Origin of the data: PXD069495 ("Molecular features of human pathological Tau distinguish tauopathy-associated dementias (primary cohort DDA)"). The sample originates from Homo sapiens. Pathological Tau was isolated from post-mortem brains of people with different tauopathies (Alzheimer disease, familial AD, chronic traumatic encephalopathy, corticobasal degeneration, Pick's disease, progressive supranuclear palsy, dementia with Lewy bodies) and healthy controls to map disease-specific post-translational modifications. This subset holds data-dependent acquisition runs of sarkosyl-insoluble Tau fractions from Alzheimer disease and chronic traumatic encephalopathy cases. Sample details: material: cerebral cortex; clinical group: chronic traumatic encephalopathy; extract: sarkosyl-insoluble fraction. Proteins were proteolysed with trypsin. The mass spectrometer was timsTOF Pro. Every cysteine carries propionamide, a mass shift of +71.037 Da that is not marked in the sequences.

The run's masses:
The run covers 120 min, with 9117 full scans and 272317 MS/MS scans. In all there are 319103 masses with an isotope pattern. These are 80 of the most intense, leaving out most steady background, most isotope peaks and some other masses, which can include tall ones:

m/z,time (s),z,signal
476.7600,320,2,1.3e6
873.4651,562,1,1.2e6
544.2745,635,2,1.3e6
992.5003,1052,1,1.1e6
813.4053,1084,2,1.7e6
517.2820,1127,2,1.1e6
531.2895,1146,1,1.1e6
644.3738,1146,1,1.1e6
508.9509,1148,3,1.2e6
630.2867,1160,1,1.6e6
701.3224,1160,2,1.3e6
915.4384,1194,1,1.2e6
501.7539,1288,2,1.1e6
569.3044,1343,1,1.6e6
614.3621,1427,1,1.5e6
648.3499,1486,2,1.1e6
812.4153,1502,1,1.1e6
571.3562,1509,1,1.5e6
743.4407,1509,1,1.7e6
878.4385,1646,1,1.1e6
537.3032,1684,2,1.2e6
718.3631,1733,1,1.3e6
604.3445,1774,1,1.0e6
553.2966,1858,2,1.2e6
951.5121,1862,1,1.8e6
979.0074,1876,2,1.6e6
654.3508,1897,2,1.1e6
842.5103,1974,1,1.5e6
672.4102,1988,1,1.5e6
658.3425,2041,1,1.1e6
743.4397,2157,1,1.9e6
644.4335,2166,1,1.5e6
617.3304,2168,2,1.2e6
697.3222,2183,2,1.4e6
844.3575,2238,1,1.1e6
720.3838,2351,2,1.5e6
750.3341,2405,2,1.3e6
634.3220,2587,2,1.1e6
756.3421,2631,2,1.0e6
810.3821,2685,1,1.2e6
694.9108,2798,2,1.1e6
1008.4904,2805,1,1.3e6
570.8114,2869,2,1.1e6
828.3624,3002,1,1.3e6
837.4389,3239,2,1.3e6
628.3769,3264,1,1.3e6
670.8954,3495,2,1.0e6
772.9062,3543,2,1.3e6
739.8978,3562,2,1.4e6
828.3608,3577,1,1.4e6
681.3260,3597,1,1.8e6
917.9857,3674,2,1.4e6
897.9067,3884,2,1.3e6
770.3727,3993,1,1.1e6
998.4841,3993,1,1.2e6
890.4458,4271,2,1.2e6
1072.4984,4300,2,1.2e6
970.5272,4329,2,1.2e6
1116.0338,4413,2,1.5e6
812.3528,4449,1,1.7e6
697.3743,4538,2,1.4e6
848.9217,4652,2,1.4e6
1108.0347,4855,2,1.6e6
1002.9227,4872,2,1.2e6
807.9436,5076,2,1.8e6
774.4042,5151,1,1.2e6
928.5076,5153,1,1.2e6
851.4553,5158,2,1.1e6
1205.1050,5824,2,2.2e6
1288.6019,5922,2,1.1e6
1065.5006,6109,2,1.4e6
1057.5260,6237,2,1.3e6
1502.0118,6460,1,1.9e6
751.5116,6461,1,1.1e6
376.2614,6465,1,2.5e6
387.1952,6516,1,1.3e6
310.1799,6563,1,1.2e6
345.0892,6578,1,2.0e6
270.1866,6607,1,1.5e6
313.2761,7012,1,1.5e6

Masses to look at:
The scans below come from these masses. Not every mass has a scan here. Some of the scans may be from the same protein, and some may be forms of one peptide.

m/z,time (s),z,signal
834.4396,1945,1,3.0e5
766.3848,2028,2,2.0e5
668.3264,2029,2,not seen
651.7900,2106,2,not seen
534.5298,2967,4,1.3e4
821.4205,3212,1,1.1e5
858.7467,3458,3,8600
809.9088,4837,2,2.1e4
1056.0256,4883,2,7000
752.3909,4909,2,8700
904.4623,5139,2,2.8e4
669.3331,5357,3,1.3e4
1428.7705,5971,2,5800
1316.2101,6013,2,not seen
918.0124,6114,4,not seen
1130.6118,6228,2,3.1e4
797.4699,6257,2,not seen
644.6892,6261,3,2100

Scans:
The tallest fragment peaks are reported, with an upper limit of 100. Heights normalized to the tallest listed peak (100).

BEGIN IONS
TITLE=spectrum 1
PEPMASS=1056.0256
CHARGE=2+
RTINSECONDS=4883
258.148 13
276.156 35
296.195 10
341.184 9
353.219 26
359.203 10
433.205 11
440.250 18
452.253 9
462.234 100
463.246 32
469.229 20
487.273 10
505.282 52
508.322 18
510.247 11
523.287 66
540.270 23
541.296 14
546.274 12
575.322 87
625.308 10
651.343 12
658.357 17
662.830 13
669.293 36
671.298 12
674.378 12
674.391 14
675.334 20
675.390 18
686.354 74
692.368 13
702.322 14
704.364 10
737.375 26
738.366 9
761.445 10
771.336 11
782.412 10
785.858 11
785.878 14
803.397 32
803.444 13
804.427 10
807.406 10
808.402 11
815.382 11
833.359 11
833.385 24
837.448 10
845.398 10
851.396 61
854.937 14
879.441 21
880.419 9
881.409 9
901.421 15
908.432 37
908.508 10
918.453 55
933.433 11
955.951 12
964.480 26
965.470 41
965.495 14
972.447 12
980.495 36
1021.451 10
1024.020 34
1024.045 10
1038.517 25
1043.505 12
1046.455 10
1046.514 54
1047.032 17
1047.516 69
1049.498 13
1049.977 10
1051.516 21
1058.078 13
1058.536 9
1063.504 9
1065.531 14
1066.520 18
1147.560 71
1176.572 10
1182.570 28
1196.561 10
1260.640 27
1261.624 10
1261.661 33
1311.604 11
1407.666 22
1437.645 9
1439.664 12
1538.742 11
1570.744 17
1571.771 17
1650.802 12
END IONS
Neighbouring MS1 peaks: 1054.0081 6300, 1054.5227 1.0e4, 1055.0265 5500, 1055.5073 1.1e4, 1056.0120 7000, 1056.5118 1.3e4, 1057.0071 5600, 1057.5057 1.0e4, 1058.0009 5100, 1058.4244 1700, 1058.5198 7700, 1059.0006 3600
Best hit: [Formyl]-AVIGSTYMLTQDEVLWEK
P(correct): 35%
Not ruled out: AVIGS[Formyl]TYMLTQDEVLWEK (prob. 10%)
Same sequence; the site is what is uncertain.
From: Major vault protein (MVP, Q14764), if the peptide is right
Matched peaks for the leading candidate: 462.234 = y3, 575.322 = y4, 1147.560 = y9, 1047.516 = prec-NH3++, 851.396 = b8, 918.453 = y7, 1046.514 = y8, 276.156 = y2, 1260.640 = y10, 964.480 = b9, 833.385 = b8-H2O, 1047.032 = prec-H2O++, 901.421 = y7-NH3, 674.391 = y5, 1065.531 = b10, 803.444 = y6, 258.148 = y2-H2O, 1176.572 = b11-NH3, 1437.645 = b13

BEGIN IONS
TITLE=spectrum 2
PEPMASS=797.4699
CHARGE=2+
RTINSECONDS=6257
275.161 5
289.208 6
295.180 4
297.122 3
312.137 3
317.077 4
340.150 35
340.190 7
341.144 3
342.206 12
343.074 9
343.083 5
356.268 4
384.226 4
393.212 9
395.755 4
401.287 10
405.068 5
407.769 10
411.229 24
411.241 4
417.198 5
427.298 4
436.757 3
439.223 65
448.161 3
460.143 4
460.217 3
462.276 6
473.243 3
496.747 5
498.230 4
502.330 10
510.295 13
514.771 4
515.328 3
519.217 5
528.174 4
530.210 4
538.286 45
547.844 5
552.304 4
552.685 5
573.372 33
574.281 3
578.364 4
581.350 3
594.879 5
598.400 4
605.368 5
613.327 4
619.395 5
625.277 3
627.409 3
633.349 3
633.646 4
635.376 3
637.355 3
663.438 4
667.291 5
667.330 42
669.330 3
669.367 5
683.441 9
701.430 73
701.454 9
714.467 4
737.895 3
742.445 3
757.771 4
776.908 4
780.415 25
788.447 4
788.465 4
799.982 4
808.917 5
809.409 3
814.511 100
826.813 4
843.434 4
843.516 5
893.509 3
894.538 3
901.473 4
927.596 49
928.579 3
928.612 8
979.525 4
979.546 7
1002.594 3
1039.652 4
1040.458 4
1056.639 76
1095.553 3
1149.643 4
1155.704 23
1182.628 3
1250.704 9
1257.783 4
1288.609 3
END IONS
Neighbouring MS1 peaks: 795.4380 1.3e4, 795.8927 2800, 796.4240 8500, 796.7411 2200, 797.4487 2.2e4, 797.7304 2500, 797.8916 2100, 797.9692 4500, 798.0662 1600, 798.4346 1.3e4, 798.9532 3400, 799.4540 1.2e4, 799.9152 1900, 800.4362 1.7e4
Best hit: [Glu->pyro-Glu]-EVEVVEIIQATIIR
P(correct): 75%
Not ruled out: none
From: Major vault protein (MVP, Q14764), if the peptide is right
Matched peaks: 814.511 = y7, 1056.639 = y9, 701.430 = y6, 439.223 = b4, 927.596 = y8, 538.286 = b5, 667.330 = b6, 340.150 = b3, 573.372 = y5, 780.415 = b7, 1155.704 = y10, 510.295 = a5, 401.287 = y3, 502.330 = y4, 578.364 = y10++, 788.465 = prec-H2O++, 893.509 = b8

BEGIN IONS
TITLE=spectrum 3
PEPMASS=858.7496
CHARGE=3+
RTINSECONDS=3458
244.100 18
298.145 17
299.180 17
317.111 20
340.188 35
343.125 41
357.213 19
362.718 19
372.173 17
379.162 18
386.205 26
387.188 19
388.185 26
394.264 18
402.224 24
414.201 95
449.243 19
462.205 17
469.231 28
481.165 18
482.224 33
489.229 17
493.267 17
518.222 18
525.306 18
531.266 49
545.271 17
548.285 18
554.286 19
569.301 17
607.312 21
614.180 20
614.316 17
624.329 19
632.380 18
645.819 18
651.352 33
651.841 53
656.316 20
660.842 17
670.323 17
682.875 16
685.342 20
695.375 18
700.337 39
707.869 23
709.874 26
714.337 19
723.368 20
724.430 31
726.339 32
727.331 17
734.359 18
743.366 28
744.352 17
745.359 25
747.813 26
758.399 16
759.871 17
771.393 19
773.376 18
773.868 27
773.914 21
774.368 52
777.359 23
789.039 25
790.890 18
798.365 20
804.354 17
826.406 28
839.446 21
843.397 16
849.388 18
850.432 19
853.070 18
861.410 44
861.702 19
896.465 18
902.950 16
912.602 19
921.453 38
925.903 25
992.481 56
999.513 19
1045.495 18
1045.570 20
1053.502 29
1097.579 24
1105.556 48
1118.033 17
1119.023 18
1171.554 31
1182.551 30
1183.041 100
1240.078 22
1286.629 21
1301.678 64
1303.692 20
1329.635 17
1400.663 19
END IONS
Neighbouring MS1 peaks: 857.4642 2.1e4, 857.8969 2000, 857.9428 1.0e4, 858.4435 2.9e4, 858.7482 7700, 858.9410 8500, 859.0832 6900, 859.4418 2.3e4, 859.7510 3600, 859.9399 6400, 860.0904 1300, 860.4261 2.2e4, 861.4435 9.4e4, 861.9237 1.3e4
Best hit: PLEEGEDEEKVSHQAGDHWLIR
P(correct): 75%
Not ruled out: none
From: Major vault protein (MVP, Q14764), if the peptide is right
Matched peaks: 340.188 = b3, 724.430 = y5, 1182.551 = y20++, 1053.502 = y18++, 469.231 = b4, 709.874 = y12++, 925.903 = b17++, 839.446 = y6, 773.914 = y13++, 362.718 = y5++, 896.465 = y7, 548.285 = y9++, 853.070 = prec-NH3+++, 804.354 = b14++, 1118.033 = y19++, 902.950 = y15++

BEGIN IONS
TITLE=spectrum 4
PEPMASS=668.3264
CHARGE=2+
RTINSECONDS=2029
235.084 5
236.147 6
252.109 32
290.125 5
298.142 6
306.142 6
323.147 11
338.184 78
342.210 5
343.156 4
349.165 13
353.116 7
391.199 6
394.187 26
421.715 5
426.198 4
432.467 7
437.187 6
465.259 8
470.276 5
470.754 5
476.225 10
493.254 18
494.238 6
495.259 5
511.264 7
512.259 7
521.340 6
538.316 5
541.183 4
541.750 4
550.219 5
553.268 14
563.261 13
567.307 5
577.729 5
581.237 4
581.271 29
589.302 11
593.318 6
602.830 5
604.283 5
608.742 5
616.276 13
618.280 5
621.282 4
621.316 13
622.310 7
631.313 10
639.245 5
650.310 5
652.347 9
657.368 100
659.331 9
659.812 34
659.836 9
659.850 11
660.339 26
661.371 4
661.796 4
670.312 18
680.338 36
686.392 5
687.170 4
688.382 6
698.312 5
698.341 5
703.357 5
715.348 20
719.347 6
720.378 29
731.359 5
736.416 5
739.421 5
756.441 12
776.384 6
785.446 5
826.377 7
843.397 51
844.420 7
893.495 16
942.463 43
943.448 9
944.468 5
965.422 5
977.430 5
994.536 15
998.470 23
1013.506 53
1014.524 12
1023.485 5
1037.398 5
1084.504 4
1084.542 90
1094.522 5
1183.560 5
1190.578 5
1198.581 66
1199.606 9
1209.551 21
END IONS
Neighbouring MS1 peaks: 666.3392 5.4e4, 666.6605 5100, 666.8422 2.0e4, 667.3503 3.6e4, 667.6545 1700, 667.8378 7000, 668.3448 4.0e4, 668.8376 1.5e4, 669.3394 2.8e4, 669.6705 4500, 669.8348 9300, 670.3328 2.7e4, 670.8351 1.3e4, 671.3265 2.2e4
Best hit: HNAAVQVYDYR
P(correct): 99%
Not ruled out: none
From: Major vault protein (MVP, Q14764)
Matched peaks: 1084.542 = y9, 338.184 = y2, 1198.581 = y10, 1013.506 = y8, 843.397 = y6, 942.463 = y7, 659.812 = prec-NH3++, 252.109 = b2, 581.271 = b10++, 720.378 = b7, 394.187 = b4, 998.470 = b9, 715.348 = y5, 493.254 = b5, 349.165 = y5-H2O++, 616.276 = y4, 621.316 = b6, 323.147 = b3, 476.225 = b5-NH3, 659.836 = prec-H2O++ iso1, 659.331 = prec-H2O++, 465.259 = a5, 826.377 = y6-NH3, 593.318 = a6, 391.199 = int. QVY, 703.357 = b7-NH3, 604.283 = b6-NH3, 235.084 = b2-NH3, 698.312 = y5-NH3

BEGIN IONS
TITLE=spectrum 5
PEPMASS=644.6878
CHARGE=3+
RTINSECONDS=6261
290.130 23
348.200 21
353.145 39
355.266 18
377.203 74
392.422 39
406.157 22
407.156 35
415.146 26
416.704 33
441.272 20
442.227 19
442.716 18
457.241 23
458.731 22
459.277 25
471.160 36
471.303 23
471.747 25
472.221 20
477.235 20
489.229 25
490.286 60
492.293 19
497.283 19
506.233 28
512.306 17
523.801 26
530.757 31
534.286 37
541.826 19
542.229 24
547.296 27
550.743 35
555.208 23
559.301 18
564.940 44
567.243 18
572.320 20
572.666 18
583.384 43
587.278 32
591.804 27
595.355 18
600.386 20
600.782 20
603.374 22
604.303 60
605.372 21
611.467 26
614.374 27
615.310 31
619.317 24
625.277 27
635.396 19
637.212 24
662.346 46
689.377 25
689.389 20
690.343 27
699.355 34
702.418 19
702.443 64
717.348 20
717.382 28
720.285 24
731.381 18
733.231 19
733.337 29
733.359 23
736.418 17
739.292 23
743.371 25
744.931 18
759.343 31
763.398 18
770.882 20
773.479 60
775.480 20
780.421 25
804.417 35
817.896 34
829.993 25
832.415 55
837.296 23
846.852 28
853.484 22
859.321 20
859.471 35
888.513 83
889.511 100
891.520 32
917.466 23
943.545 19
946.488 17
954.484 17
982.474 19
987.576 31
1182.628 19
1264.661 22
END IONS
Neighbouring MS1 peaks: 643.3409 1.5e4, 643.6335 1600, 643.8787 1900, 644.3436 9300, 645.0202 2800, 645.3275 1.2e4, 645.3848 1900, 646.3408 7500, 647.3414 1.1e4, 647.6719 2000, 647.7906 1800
Best hit: VFEEVLDLVDAVILTEK
P(correct): 99%
Not ruled out: none
From: Major vault protein (MVP, Q14764)
Matched peaks: 888.513 = y8, 377.203 = y3, 702.443 = y6, 773.479 = y7, 490.286 = y4, 604.303 = b5, 832.415 = b7, 804.417 = a7, 987.576 = y9, 717.382 = b6, 603.374 = y5, 689.389 = a6, 541.826 = y10-H2O++

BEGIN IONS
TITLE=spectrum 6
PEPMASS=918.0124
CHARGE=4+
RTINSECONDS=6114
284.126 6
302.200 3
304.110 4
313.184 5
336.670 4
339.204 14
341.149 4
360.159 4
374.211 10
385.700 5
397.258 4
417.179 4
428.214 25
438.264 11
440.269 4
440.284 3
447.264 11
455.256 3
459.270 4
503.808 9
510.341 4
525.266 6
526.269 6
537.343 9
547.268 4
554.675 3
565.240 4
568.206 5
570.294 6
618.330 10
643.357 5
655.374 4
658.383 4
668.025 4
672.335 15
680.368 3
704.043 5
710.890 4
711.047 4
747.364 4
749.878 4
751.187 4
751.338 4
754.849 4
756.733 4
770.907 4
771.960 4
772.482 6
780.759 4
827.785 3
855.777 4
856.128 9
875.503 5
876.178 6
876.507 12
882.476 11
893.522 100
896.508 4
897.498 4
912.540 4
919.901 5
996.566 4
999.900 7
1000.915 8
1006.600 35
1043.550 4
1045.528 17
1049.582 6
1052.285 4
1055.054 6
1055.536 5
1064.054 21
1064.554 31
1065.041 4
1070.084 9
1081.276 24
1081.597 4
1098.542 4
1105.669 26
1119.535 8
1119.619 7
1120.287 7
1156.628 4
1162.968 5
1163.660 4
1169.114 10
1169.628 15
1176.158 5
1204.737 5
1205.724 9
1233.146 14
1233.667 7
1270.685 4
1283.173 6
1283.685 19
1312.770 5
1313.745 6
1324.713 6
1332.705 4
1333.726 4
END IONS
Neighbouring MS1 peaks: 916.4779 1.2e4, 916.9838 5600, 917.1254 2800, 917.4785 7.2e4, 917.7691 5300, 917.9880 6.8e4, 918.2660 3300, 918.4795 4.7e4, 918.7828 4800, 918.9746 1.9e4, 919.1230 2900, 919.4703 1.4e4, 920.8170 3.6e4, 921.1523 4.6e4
Best hit: LAQDPFPLYPGEVLEKDITPLQVVLPNTALHLK
P(correct): 90%
Not ruled out: none
From: Major vault protein (MVP, Q14764)
Matched peaks: 893.522 = y8, 1006.600 = y9, 1064.554 = b19++ iso1, 1105.669 = y10, 428.214 = b4, 1081.276 = y29+++, 1064.054 = b19++, 1045.528 = b9, 672.335 = b6, 339.204 = int. PLQ, 1233.146 = b22++, 876.507 = y8-NH3, 438.264 = y8-H2O++, 447.264 = y8++, 882.476 = b8, 618.330 = int. PFPLY, 1169.114 = b21++, 503.808 = y9++, 1119.619 = y30+++, 999.900 = y27+++, 284.126 = int. PGE, 1055.054 = b19-H2O++, 525.266 = b5, 1312.770 = y24++, 875.503 = y24+++, 313.184 = b3, 1204.737 = y11, 1055.536 = b19-NH3++, 771.960 = y14++, 397.258 = y3, 658.383 = y12-NH3++, 510.341 = y4, 440.284 = int. LQVV

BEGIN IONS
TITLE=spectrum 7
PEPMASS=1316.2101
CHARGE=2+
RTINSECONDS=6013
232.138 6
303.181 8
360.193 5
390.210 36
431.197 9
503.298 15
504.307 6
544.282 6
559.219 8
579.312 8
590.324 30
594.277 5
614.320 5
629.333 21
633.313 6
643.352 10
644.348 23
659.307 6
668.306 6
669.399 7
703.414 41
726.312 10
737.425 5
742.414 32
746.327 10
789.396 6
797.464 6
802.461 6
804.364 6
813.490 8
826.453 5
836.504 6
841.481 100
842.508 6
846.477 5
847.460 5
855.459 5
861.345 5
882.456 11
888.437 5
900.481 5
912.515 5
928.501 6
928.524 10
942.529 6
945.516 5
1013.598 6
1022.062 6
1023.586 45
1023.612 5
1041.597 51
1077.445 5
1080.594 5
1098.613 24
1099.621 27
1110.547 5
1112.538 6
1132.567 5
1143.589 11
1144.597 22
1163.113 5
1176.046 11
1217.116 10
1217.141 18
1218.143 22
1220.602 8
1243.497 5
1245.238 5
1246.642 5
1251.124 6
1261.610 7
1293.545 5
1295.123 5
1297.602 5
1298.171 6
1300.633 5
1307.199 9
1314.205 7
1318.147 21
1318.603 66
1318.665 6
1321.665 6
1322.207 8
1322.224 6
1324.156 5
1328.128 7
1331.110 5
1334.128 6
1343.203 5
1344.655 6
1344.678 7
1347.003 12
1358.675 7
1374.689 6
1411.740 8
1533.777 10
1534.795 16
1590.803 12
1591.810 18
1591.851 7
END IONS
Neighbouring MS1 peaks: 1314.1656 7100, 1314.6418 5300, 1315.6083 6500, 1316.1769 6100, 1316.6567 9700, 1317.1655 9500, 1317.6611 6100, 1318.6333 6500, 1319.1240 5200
Best hit: VVFGPELVSLGPEEQFTVLSLSAGR
P(correct): 99%
Not ruled out: none
From: Major vault protein (MVP, Q14764)
Matched peaks: 841.481 = b8, 1041.597 = b10, 1023.586 = b10-H2O, 703.414 = y7, 390.210 = y4, 742.414 = b7, 590.324 = y6, 1099.621 = b11 iso1, 1098.613 = b11, 629.333 = b6, 1217.141 = y23++, 1591.810 = y15 iso1, 503.298 = y5, 1590.803 = y15, 1143.589 = y22++, 928.524 = b9, 1533.777 = y14, 1307.199 = prec-H2O++, 813.490 = a8, 303.181 = y3, 232.138 = y2, 1013.598 = a10, 945.516 = y18++, 1080.594 = b11-H2O

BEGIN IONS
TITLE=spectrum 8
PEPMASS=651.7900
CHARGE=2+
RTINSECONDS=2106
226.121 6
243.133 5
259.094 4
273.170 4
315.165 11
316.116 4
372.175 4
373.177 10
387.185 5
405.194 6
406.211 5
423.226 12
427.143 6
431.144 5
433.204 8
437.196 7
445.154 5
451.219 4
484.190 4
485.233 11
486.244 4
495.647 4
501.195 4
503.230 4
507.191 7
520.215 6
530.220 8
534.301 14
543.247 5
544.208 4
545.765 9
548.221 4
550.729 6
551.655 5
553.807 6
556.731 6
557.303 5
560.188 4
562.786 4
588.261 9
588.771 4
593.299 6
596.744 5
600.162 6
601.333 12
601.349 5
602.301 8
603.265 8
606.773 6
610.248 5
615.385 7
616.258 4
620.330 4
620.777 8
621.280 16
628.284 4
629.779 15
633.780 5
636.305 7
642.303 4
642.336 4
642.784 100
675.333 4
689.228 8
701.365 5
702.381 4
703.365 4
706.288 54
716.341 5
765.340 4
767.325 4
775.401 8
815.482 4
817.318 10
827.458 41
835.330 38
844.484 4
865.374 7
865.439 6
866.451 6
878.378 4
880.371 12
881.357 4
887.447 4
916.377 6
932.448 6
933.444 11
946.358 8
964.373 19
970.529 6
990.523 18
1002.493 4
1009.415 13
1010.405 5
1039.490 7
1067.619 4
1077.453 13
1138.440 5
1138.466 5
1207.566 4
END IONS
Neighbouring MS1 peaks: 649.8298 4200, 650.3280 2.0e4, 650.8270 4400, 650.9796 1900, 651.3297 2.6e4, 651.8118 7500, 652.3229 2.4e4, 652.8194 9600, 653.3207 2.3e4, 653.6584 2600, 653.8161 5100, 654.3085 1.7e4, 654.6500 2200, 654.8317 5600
Best hit: QPLEEGEDEEK
P(correct): 99%
Not ruled out: none
From: Major vault protein (MVP, Q14764)
Matched peaks: 642.784 = prec-H2O++, 706.288 = y6, 835.330 = y7, 964.373 = y8, 1009.415 = b9-H2O, 1077.453 = y9, 880.371 = b8-H2O, 817.318 = y7-H2O, 530.220 = y9-H2O++, 946.358 = y8-H2O, 636.305 = b6-H2O, 520.215 = y4, 226.121 = b2, 405.194 = y3, 1010.405 = b9-NH3, 1138.466 = b10-H2O, 445.154 = int. EEGE, 387.185 = y3-H2O, 765.340 = b7-H2O, 372.175 = int. LEE, 881.357 = b8-NH3, 316.116 = int. EEG, 451.219 = b4-NH3

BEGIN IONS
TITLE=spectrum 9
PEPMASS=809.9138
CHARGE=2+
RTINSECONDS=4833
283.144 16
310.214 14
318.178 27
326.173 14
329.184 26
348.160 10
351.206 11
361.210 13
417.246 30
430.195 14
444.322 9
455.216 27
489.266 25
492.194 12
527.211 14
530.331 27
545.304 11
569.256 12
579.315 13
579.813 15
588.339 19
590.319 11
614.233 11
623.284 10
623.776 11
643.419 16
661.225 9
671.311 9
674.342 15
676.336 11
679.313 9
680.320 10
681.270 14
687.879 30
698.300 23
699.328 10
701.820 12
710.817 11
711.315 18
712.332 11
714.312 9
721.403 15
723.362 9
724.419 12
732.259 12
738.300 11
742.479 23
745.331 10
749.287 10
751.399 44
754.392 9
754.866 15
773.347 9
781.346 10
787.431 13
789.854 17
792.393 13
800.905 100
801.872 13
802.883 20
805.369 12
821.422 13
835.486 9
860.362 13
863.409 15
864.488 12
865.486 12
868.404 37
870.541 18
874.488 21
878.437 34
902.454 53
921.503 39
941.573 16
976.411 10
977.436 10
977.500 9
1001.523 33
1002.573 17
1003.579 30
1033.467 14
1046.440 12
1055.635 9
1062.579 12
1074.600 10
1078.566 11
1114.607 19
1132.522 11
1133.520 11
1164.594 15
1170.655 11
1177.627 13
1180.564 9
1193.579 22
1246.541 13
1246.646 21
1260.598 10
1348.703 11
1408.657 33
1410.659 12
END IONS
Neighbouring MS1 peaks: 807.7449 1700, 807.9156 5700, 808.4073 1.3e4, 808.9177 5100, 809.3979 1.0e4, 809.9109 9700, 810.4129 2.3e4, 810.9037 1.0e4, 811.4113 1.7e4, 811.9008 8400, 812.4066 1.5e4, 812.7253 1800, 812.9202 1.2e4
Best hit: PLDENEGIYVQDVK
P(correct): 90%
Not ruled out: none
From: Major vault protein (MVP, Q14764)
Matched peaks: 800.905 = prec-H2O++, 751.399 = y6, 921.503 = y8, 868.404 = b8, 1408.657 = y12, 455.216 = b4, 489.266 = y4, 698.300 = b6, 588.339 = y5, 1164.594 = y10, 681.270 = b6-NH3, 326.173 = b3, 361.210 = y3, 865.486 = y7 iso1, 569.256 = b5, 864.488 = y7, 738.300 = b7-NH3

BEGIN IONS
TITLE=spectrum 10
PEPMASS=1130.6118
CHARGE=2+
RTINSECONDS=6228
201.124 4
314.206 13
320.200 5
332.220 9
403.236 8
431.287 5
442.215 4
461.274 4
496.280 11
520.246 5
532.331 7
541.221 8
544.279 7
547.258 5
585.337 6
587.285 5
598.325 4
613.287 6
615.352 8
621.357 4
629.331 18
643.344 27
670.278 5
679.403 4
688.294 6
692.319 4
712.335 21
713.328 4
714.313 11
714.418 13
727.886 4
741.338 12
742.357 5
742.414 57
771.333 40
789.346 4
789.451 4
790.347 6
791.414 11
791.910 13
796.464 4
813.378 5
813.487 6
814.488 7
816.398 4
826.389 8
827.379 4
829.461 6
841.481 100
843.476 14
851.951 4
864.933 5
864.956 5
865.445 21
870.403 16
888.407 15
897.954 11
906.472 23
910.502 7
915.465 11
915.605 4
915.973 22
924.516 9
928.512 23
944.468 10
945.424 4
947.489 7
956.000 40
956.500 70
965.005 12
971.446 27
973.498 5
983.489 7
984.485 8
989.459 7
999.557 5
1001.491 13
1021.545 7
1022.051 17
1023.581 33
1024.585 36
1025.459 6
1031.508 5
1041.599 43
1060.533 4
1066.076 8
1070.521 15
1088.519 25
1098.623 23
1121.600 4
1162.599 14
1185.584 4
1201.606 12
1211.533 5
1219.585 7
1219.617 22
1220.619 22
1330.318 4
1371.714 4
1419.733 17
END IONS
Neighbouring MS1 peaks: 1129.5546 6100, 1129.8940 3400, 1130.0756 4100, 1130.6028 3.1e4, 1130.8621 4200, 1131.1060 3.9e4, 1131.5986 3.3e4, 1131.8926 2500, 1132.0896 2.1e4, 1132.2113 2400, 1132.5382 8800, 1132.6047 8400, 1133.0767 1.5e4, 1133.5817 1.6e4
Against scan 7, the neutral mass is about 371.20 Da lighter. Recurring here: scan 7's b6, b7, b8, b9, b10 and b11. Shifted by that mass: scan 7's y7 to 332.220 (y3 here), y14 to 1162.599 (y10 here), y15 to 1219.617 (y11 here).
Best hit: VVFGPELVSLGPEEQFTVLSL
P(correct): 99%
Not ruled out: none
From: Major vault protein (MVP, Q14764)
Matched peaks: 841.481 = b8, 742.414 = b7, 1041.599 = b10, 1024.585 = b10-H2O iso1, 1023.581 = b10-H2O, 928.512 = b9, 1098.623 = b11, 1220.619 = y11 iso1, 1219.617 = y11, 629.331 = b6, 1419.733 = y13, 1162.599 = y10, 314.206 = y3-H2O, 714.418 = a7, 1201.606 = y11-H2O, 332.220 = y3, 403.236 = b4, 532.331 = y5, 814.488 = a8 iso1, 910.502 = b9-H2O, 813.487 = a8, 431.287 = y4, 201.124 = y2-H2O, 1121.600 = prec-H2O++, 461.274 = int. FTVL, 789.451 = y7-H2O, 679.403 = y6

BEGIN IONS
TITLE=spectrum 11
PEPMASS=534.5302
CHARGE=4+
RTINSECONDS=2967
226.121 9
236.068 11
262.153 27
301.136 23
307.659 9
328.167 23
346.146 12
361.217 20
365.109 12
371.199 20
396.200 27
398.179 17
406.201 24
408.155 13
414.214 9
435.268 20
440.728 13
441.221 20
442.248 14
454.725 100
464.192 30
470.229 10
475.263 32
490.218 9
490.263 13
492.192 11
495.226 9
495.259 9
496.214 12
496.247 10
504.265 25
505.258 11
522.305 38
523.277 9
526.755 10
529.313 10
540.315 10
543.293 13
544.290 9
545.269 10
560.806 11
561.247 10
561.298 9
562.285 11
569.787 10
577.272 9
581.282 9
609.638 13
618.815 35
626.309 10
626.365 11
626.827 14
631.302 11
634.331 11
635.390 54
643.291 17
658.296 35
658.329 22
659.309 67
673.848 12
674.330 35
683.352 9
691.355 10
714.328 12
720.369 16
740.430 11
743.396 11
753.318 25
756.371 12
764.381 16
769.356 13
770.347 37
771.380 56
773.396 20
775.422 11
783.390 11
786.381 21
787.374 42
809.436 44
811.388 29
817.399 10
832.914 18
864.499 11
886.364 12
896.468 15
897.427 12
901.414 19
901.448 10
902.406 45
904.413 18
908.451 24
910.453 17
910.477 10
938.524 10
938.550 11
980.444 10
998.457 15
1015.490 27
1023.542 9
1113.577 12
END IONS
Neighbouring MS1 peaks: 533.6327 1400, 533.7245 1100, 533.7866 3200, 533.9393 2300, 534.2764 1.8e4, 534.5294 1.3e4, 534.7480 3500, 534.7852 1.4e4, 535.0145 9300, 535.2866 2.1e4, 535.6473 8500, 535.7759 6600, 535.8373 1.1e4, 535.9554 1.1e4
Best hit: IPPYHYIHVLDQN[Ammonia-loss]SNVSR
P(correct): 35%
Not ruled out: none
From: Major vault protein (MVP, Q14764), if the peptide is right
Matched peaks: 659.309 = y6, 771.380 = b6, 902.406 = y8, 787.374 = y7, 770.347 = y7-NH3, 674.330 = y12-NH3++, 658.296 = int. PPYHY, 475.263 = y4, 464.192 = int. YHY, 811.388 = int. PYHYIH, 262.153 = y2, 1015.490 = y9, 361.217 = y3, 832.914 = y14++, 764.381 = y13++, 998.457 = y9-NH3, 769.356 = y7-H2O, 673.848 = y12-H2O++, 560.806 = b9++, 562.285 = y5, 626.309 = y11++, 561.247 = int. PYHY, 545.269 = y5-NH3, 414.214 = int. HYI, 544.290 = y5-H2O

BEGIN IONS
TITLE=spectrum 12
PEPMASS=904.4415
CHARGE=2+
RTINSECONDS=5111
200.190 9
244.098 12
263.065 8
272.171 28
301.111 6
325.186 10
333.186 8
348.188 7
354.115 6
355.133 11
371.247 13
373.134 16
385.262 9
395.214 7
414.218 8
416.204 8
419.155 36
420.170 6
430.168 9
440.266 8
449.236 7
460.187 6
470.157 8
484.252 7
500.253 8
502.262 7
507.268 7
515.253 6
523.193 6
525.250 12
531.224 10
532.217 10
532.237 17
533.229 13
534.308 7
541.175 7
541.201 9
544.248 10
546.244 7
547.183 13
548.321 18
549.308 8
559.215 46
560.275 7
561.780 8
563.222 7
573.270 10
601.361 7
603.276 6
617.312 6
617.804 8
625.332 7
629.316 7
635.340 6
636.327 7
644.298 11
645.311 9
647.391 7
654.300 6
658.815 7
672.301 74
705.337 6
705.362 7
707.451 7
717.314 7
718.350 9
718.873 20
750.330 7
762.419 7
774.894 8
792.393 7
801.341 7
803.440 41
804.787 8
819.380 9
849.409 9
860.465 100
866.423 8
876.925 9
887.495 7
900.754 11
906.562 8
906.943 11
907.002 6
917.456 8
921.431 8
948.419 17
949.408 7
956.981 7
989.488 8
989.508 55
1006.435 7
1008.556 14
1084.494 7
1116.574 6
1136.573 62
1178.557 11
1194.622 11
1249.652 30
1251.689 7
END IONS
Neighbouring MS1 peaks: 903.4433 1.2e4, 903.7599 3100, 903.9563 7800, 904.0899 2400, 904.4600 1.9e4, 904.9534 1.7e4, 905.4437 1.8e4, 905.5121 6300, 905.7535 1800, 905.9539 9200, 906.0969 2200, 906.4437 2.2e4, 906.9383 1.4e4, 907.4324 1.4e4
Best hit: AGDEWLFEGPGTYIPR
P(correct): 99%
Not ruled out: none
From: Major vault protein (MVP, Q14764)
Matched peaks: 860.465 = y8, 672.301 = b6, 1136.573 = y10, 989.508 = y9, 559.215 = b5, 803.440 = y7, 1249.652 = y11, 272.171 = y2, 548.321 = y4, 948.419 = b8, 373.134 = b4, 244.098 = b3, 531.224 = a5, 385.262 = y3, 819.380 = b7, 541.201 = b5-H2O, 801.341 = b7-H2O, 1084.494 = b10-H2O, 560.275 = y10-NH3++, 625.332 = y11++, 654.300 = b6-H2O

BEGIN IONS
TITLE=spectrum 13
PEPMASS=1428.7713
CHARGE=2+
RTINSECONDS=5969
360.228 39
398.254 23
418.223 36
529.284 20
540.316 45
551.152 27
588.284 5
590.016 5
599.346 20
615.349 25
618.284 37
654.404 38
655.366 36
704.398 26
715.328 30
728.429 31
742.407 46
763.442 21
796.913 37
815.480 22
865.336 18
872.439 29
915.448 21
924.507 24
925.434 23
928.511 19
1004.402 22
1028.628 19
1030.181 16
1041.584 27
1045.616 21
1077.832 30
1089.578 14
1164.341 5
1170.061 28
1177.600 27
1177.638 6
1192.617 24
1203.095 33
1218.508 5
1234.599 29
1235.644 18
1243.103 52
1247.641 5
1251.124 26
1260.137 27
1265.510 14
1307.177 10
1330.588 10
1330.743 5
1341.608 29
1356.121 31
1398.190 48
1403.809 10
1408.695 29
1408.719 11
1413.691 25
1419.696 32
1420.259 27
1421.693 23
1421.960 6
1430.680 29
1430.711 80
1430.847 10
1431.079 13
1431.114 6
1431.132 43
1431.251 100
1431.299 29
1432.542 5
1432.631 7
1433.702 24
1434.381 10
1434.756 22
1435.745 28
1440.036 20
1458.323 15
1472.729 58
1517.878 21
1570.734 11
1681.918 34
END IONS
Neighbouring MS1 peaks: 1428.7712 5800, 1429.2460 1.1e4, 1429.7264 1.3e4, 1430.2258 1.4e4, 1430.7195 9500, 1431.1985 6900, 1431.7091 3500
Against scan 7, this peptide measures about 225.12 Da heavier. Recurring here: scan 7's b7, b9 and b10. Moved by the same mass: that scan's y5 to 728.429 (y7 here).
Best hit: VVFGPELVSLGPEEQFTVLSLSAGRPK
P(correct): 90%
Not ruled out: none
From: Major vault protein (MVP, Q14764)
Matched peaks: 742.407 = b7, 728.429 = y7, 1435.745 = b14-H2O, 1420.259 = prec-NH3++, 1041.584 = b10, 615.349 = y6, 815.480 = y8, 928.511 = b9, 1403.809 = y13, 1307.177 = b25++, 1177.638 = b12-H2O, 1247.641 = y24-NH3++

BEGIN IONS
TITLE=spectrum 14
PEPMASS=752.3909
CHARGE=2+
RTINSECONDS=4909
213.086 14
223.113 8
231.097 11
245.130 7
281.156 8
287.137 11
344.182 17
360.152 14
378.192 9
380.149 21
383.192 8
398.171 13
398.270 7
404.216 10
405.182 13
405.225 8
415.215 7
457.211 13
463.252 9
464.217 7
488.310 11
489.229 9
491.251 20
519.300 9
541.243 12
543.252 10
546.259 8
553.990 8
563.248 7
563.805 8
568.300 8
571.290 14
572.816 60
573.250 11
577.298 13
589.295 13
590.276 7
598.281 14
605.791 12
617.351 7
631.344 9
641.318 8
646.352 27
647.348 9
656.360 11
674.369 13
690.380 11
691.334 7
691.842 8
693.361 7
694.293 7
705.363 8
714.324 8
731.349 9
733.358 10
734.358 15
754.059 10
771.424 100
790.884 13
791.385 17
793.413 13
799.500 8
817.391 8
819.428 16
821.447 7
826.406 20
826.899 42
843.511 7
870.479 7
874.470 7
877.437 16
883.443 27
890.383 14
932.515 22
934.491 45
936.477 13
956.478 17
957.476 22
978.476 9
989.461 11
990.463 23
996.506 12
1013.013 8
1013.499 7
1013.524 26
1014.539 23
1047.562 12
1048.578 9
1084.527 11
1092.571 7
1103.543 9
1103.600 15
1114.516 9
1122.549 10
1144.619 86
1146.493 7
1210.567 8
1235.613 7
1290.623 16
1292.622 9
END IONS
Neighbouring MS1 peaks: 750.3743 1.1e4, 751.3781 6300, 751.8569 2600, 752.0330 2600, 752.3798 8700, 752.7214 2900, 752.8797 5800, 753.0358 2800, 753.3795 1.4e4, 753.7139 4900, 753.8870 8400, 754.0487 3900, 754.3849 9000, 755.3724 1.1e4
Best hit: DPFPLYPGEVLEK
P(correct): 99%
Not ruled out: none
From: Major vault protein (MVP, Q14764)
Matched peaks: 771.424 = y7, 1144.619 = y10, 572.816 = y10++, 934.491 = y8, 646.352 = y11++, 213.086 = b2, 360.152 = b3, 457.211 = b4, 674.369 = y6, 1047.562 = y9, 656.360 = y6-H2O, 488.310 = y4, 733.358 = b6, 383.192 = int. PGEV, 563.805 = y10-H2O++, 705.363 = a6, 617.351 = y5

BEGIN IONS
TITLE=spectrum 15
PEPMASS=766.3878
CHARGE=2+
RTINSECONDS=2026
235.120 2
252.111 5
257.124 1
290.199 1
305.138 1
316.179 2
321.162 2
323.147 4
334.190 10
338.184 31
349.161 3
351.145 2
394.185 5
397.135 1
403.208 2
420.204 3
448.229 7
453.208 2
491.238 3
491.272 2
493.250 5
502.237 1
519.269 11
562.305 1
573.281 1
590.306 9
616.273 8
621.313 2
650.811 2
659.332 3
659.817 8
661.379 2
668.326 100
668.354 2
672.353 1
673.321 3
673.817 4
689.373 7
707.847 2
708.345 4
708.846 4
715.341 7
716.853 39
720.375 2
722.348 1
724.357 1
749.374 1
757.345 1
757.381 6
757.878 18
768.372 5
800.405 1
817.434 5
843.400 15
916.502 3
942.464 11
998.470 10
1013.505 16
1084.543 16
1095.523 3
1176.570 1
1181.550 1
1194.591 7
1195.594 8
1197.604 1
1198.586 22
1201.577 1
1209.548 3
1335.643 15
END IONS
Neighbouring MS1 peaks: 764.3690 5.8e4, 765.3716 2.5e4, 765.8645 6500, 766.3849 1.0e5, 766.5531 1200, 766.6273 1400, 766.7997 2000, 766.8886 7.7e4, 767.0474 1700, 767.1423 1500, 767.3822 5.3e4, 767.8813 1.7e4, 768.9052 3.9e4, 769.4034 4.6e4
Compared with scan 4, this peptide measures about 196.12 Da heavier. The peaks in common include that scan's y2, y4, y5, y6, y7, y8, y9 and y10. Shifted by that mass: scan 4's b2 to 448.229 (b4 here), b3 to 519.269 (b5 here), b4 to 590.306 (b6 here), b5 to 689.373 (b7 here), b6 to 817.434 (b8 here).
Best hit: VPHNAAVQVYDYR
P(correct): 99%
Not ruled out: none
From: Major vault protein (MVP, Q14764)
Matched peaks: 668.326 = y11++, 716.853 = y12++, 338.184 = y2, 1198.586 = y10, 757.878 = prec-NH3++, 1013.505 = y8, 1084.543 = y9, 843.400 = y6, 1335.643 = y11, 519.269 = b5, 942.464 = y7, 334.190 = b3, 590.306 = b6, 1195.594 = b11 iso1, 659.817 = y11-NH3++, 616.273 = y4, 1194.591 = b11, 448.229 = b4, 689.373 = b7, 715.341 = y5, 757.381 = prec-H2O++, 817.434 = b8, 252.111 = int. HN, 394.185 = int. HNAA, 708.846 = y12-NH3++ iso1, 323.147 = int. HNA, 708.345 = y12-NH3++, 491.238 = int. PHNAA, 916.502 = b9, 349.161 = int. PHN, 316.179 = b3-H2O, 707.847 = y12-H2O++, 235.120 = int. PH, 491.272 = a5, 661.379 = a7, 453.208 = y3, 257.124 = int. NAA, 800.405 = b8-NH3, 1181.550 = y10-NH3, 573.281 = b6-NH3, 1176.570 = b11-H2O, 502.237 = b5-NH3, 672.353 = b7-NH3

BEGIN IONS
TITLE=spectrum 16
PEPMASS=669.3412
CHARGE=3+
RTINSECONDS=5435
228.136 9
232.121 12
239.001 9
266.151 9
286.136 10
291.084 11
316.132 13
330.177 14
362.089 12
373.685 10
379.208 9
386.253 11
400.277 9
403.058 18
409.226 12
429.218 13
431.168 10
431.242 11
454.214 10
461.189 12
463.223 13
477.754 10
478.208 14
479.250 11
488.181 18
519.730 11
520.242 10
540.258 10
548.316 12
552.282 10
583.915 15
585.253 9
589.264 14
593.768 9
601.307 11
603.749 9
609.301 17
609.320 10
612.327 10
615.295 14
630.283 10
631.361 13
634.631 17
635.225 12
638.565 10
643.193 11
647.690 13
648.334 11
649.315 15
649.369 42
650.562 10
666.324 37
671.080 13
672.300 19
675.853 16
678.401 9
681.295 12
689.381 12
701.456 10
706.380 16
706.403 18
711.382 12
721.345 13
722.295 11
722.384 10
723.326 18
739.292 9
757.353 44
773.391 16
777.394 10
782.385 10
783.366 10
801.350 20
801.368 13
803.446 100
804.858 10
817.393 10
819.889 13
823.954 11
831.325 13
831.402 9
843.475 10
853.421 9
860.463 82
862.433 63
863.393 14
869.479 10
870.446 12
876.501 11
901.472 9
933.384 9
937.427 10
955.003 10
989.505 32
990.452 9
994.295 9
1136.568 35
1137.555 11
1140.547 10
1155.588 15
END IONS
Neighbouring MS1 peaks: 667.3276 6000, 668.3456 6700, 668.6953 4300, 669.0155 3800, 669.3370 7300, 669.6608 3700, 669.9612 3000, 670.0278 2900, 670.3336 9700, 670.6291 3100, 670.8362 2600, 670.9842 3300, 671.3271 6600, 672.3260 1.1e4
Against scan 12, this peptide measures about 198.13 Da heavier. Shared peaks include that scan's y4, y7, y8, y9 and y10. Moved by the same mass: that scan's b5 to 757.353 (b7 here), b6 to 870.446 (b8 here).
Best hit: VVAGDEWLFEGPGTYIPR
P(correct): 90%
Not ruled out: none
From: Major vault protein (MVP, Q14764)
Matched peaks: 803.446 = y7, 860.463 = y8, 757.353 = b7, 649.369 = y5, 1136.568 = y10, 989.505 = y9, 488.181 = int. GDEW, 706.380 = y6, 631.361 = y5-H2O, 870.446 = b8, 548.316 = y4, 228.136 = int. VAG, 266.151 = y4-NH3++, 831.402 = y14-H2O++

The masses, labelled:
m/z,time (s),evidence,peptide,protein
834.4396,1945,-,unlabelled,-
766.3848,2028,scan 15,VPHNAAVQVYDYR,MVP
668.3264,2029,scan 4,HNAAVQVYDYR,MVP
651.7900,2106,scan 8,QPLEEGEDEEK,MVP
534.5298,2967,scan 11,IPPYHYIHVLDQN[Ammonia-loss]SNVSR (only a guess),"MVP, if the peptide is right"
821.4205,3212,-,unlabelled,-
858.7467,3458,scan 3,PLEEGEDEEKVSHQAGDHWLIR (uncertain),"MVP, if the peptide is right"
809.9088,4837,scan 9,PLDENEGIYVQDVK,MVP
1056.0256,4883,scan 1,[Formyl]-AVIGSTYMLTQDEVLWEK (only a guess),"MVP, if the peptide is right"
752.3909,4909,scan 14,DPFPLYPGEVLEK,MVP
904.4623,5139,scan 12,AGDEWLFEGPGTYIPR,MVP
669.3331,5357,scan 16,VVAGDEWLFEGPGTYIPR,MVP
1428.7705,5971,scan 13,VVFGPELVSLGPEEQFTVLSLSAGRPK,MVP
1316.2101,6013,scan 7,VVFGPELVSLGPEEQFTVLSLSAGR,MVP
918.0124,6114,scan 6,LAQDPFPLYPGEVLEKDITPLQVVLPNTALHLK,MVP
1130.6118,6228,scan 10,VVFGPELVSLGPEEQFTVLSL,MVP
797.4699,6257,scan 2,[Glu->pyro-Glu]-EVEVVEIIQATIIR (uncertain),"MVP, if the peptide is right"
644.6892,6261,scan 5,VFEEVLDLVDAVILTEK,MVP

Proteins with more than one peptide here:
- Scans 4, 5, 6, 7, 8, 9, 10, 12, 13, 14, 15 and 16: 12 peptides of Major vault protein (MVP, Q14764). These scans cover residues 92-124, 137-154, 208-224, 338-348, 381-394, 462-474 and 480-506 of its 893 residues. Scans 1, 2, 3 and 11 may belong here too.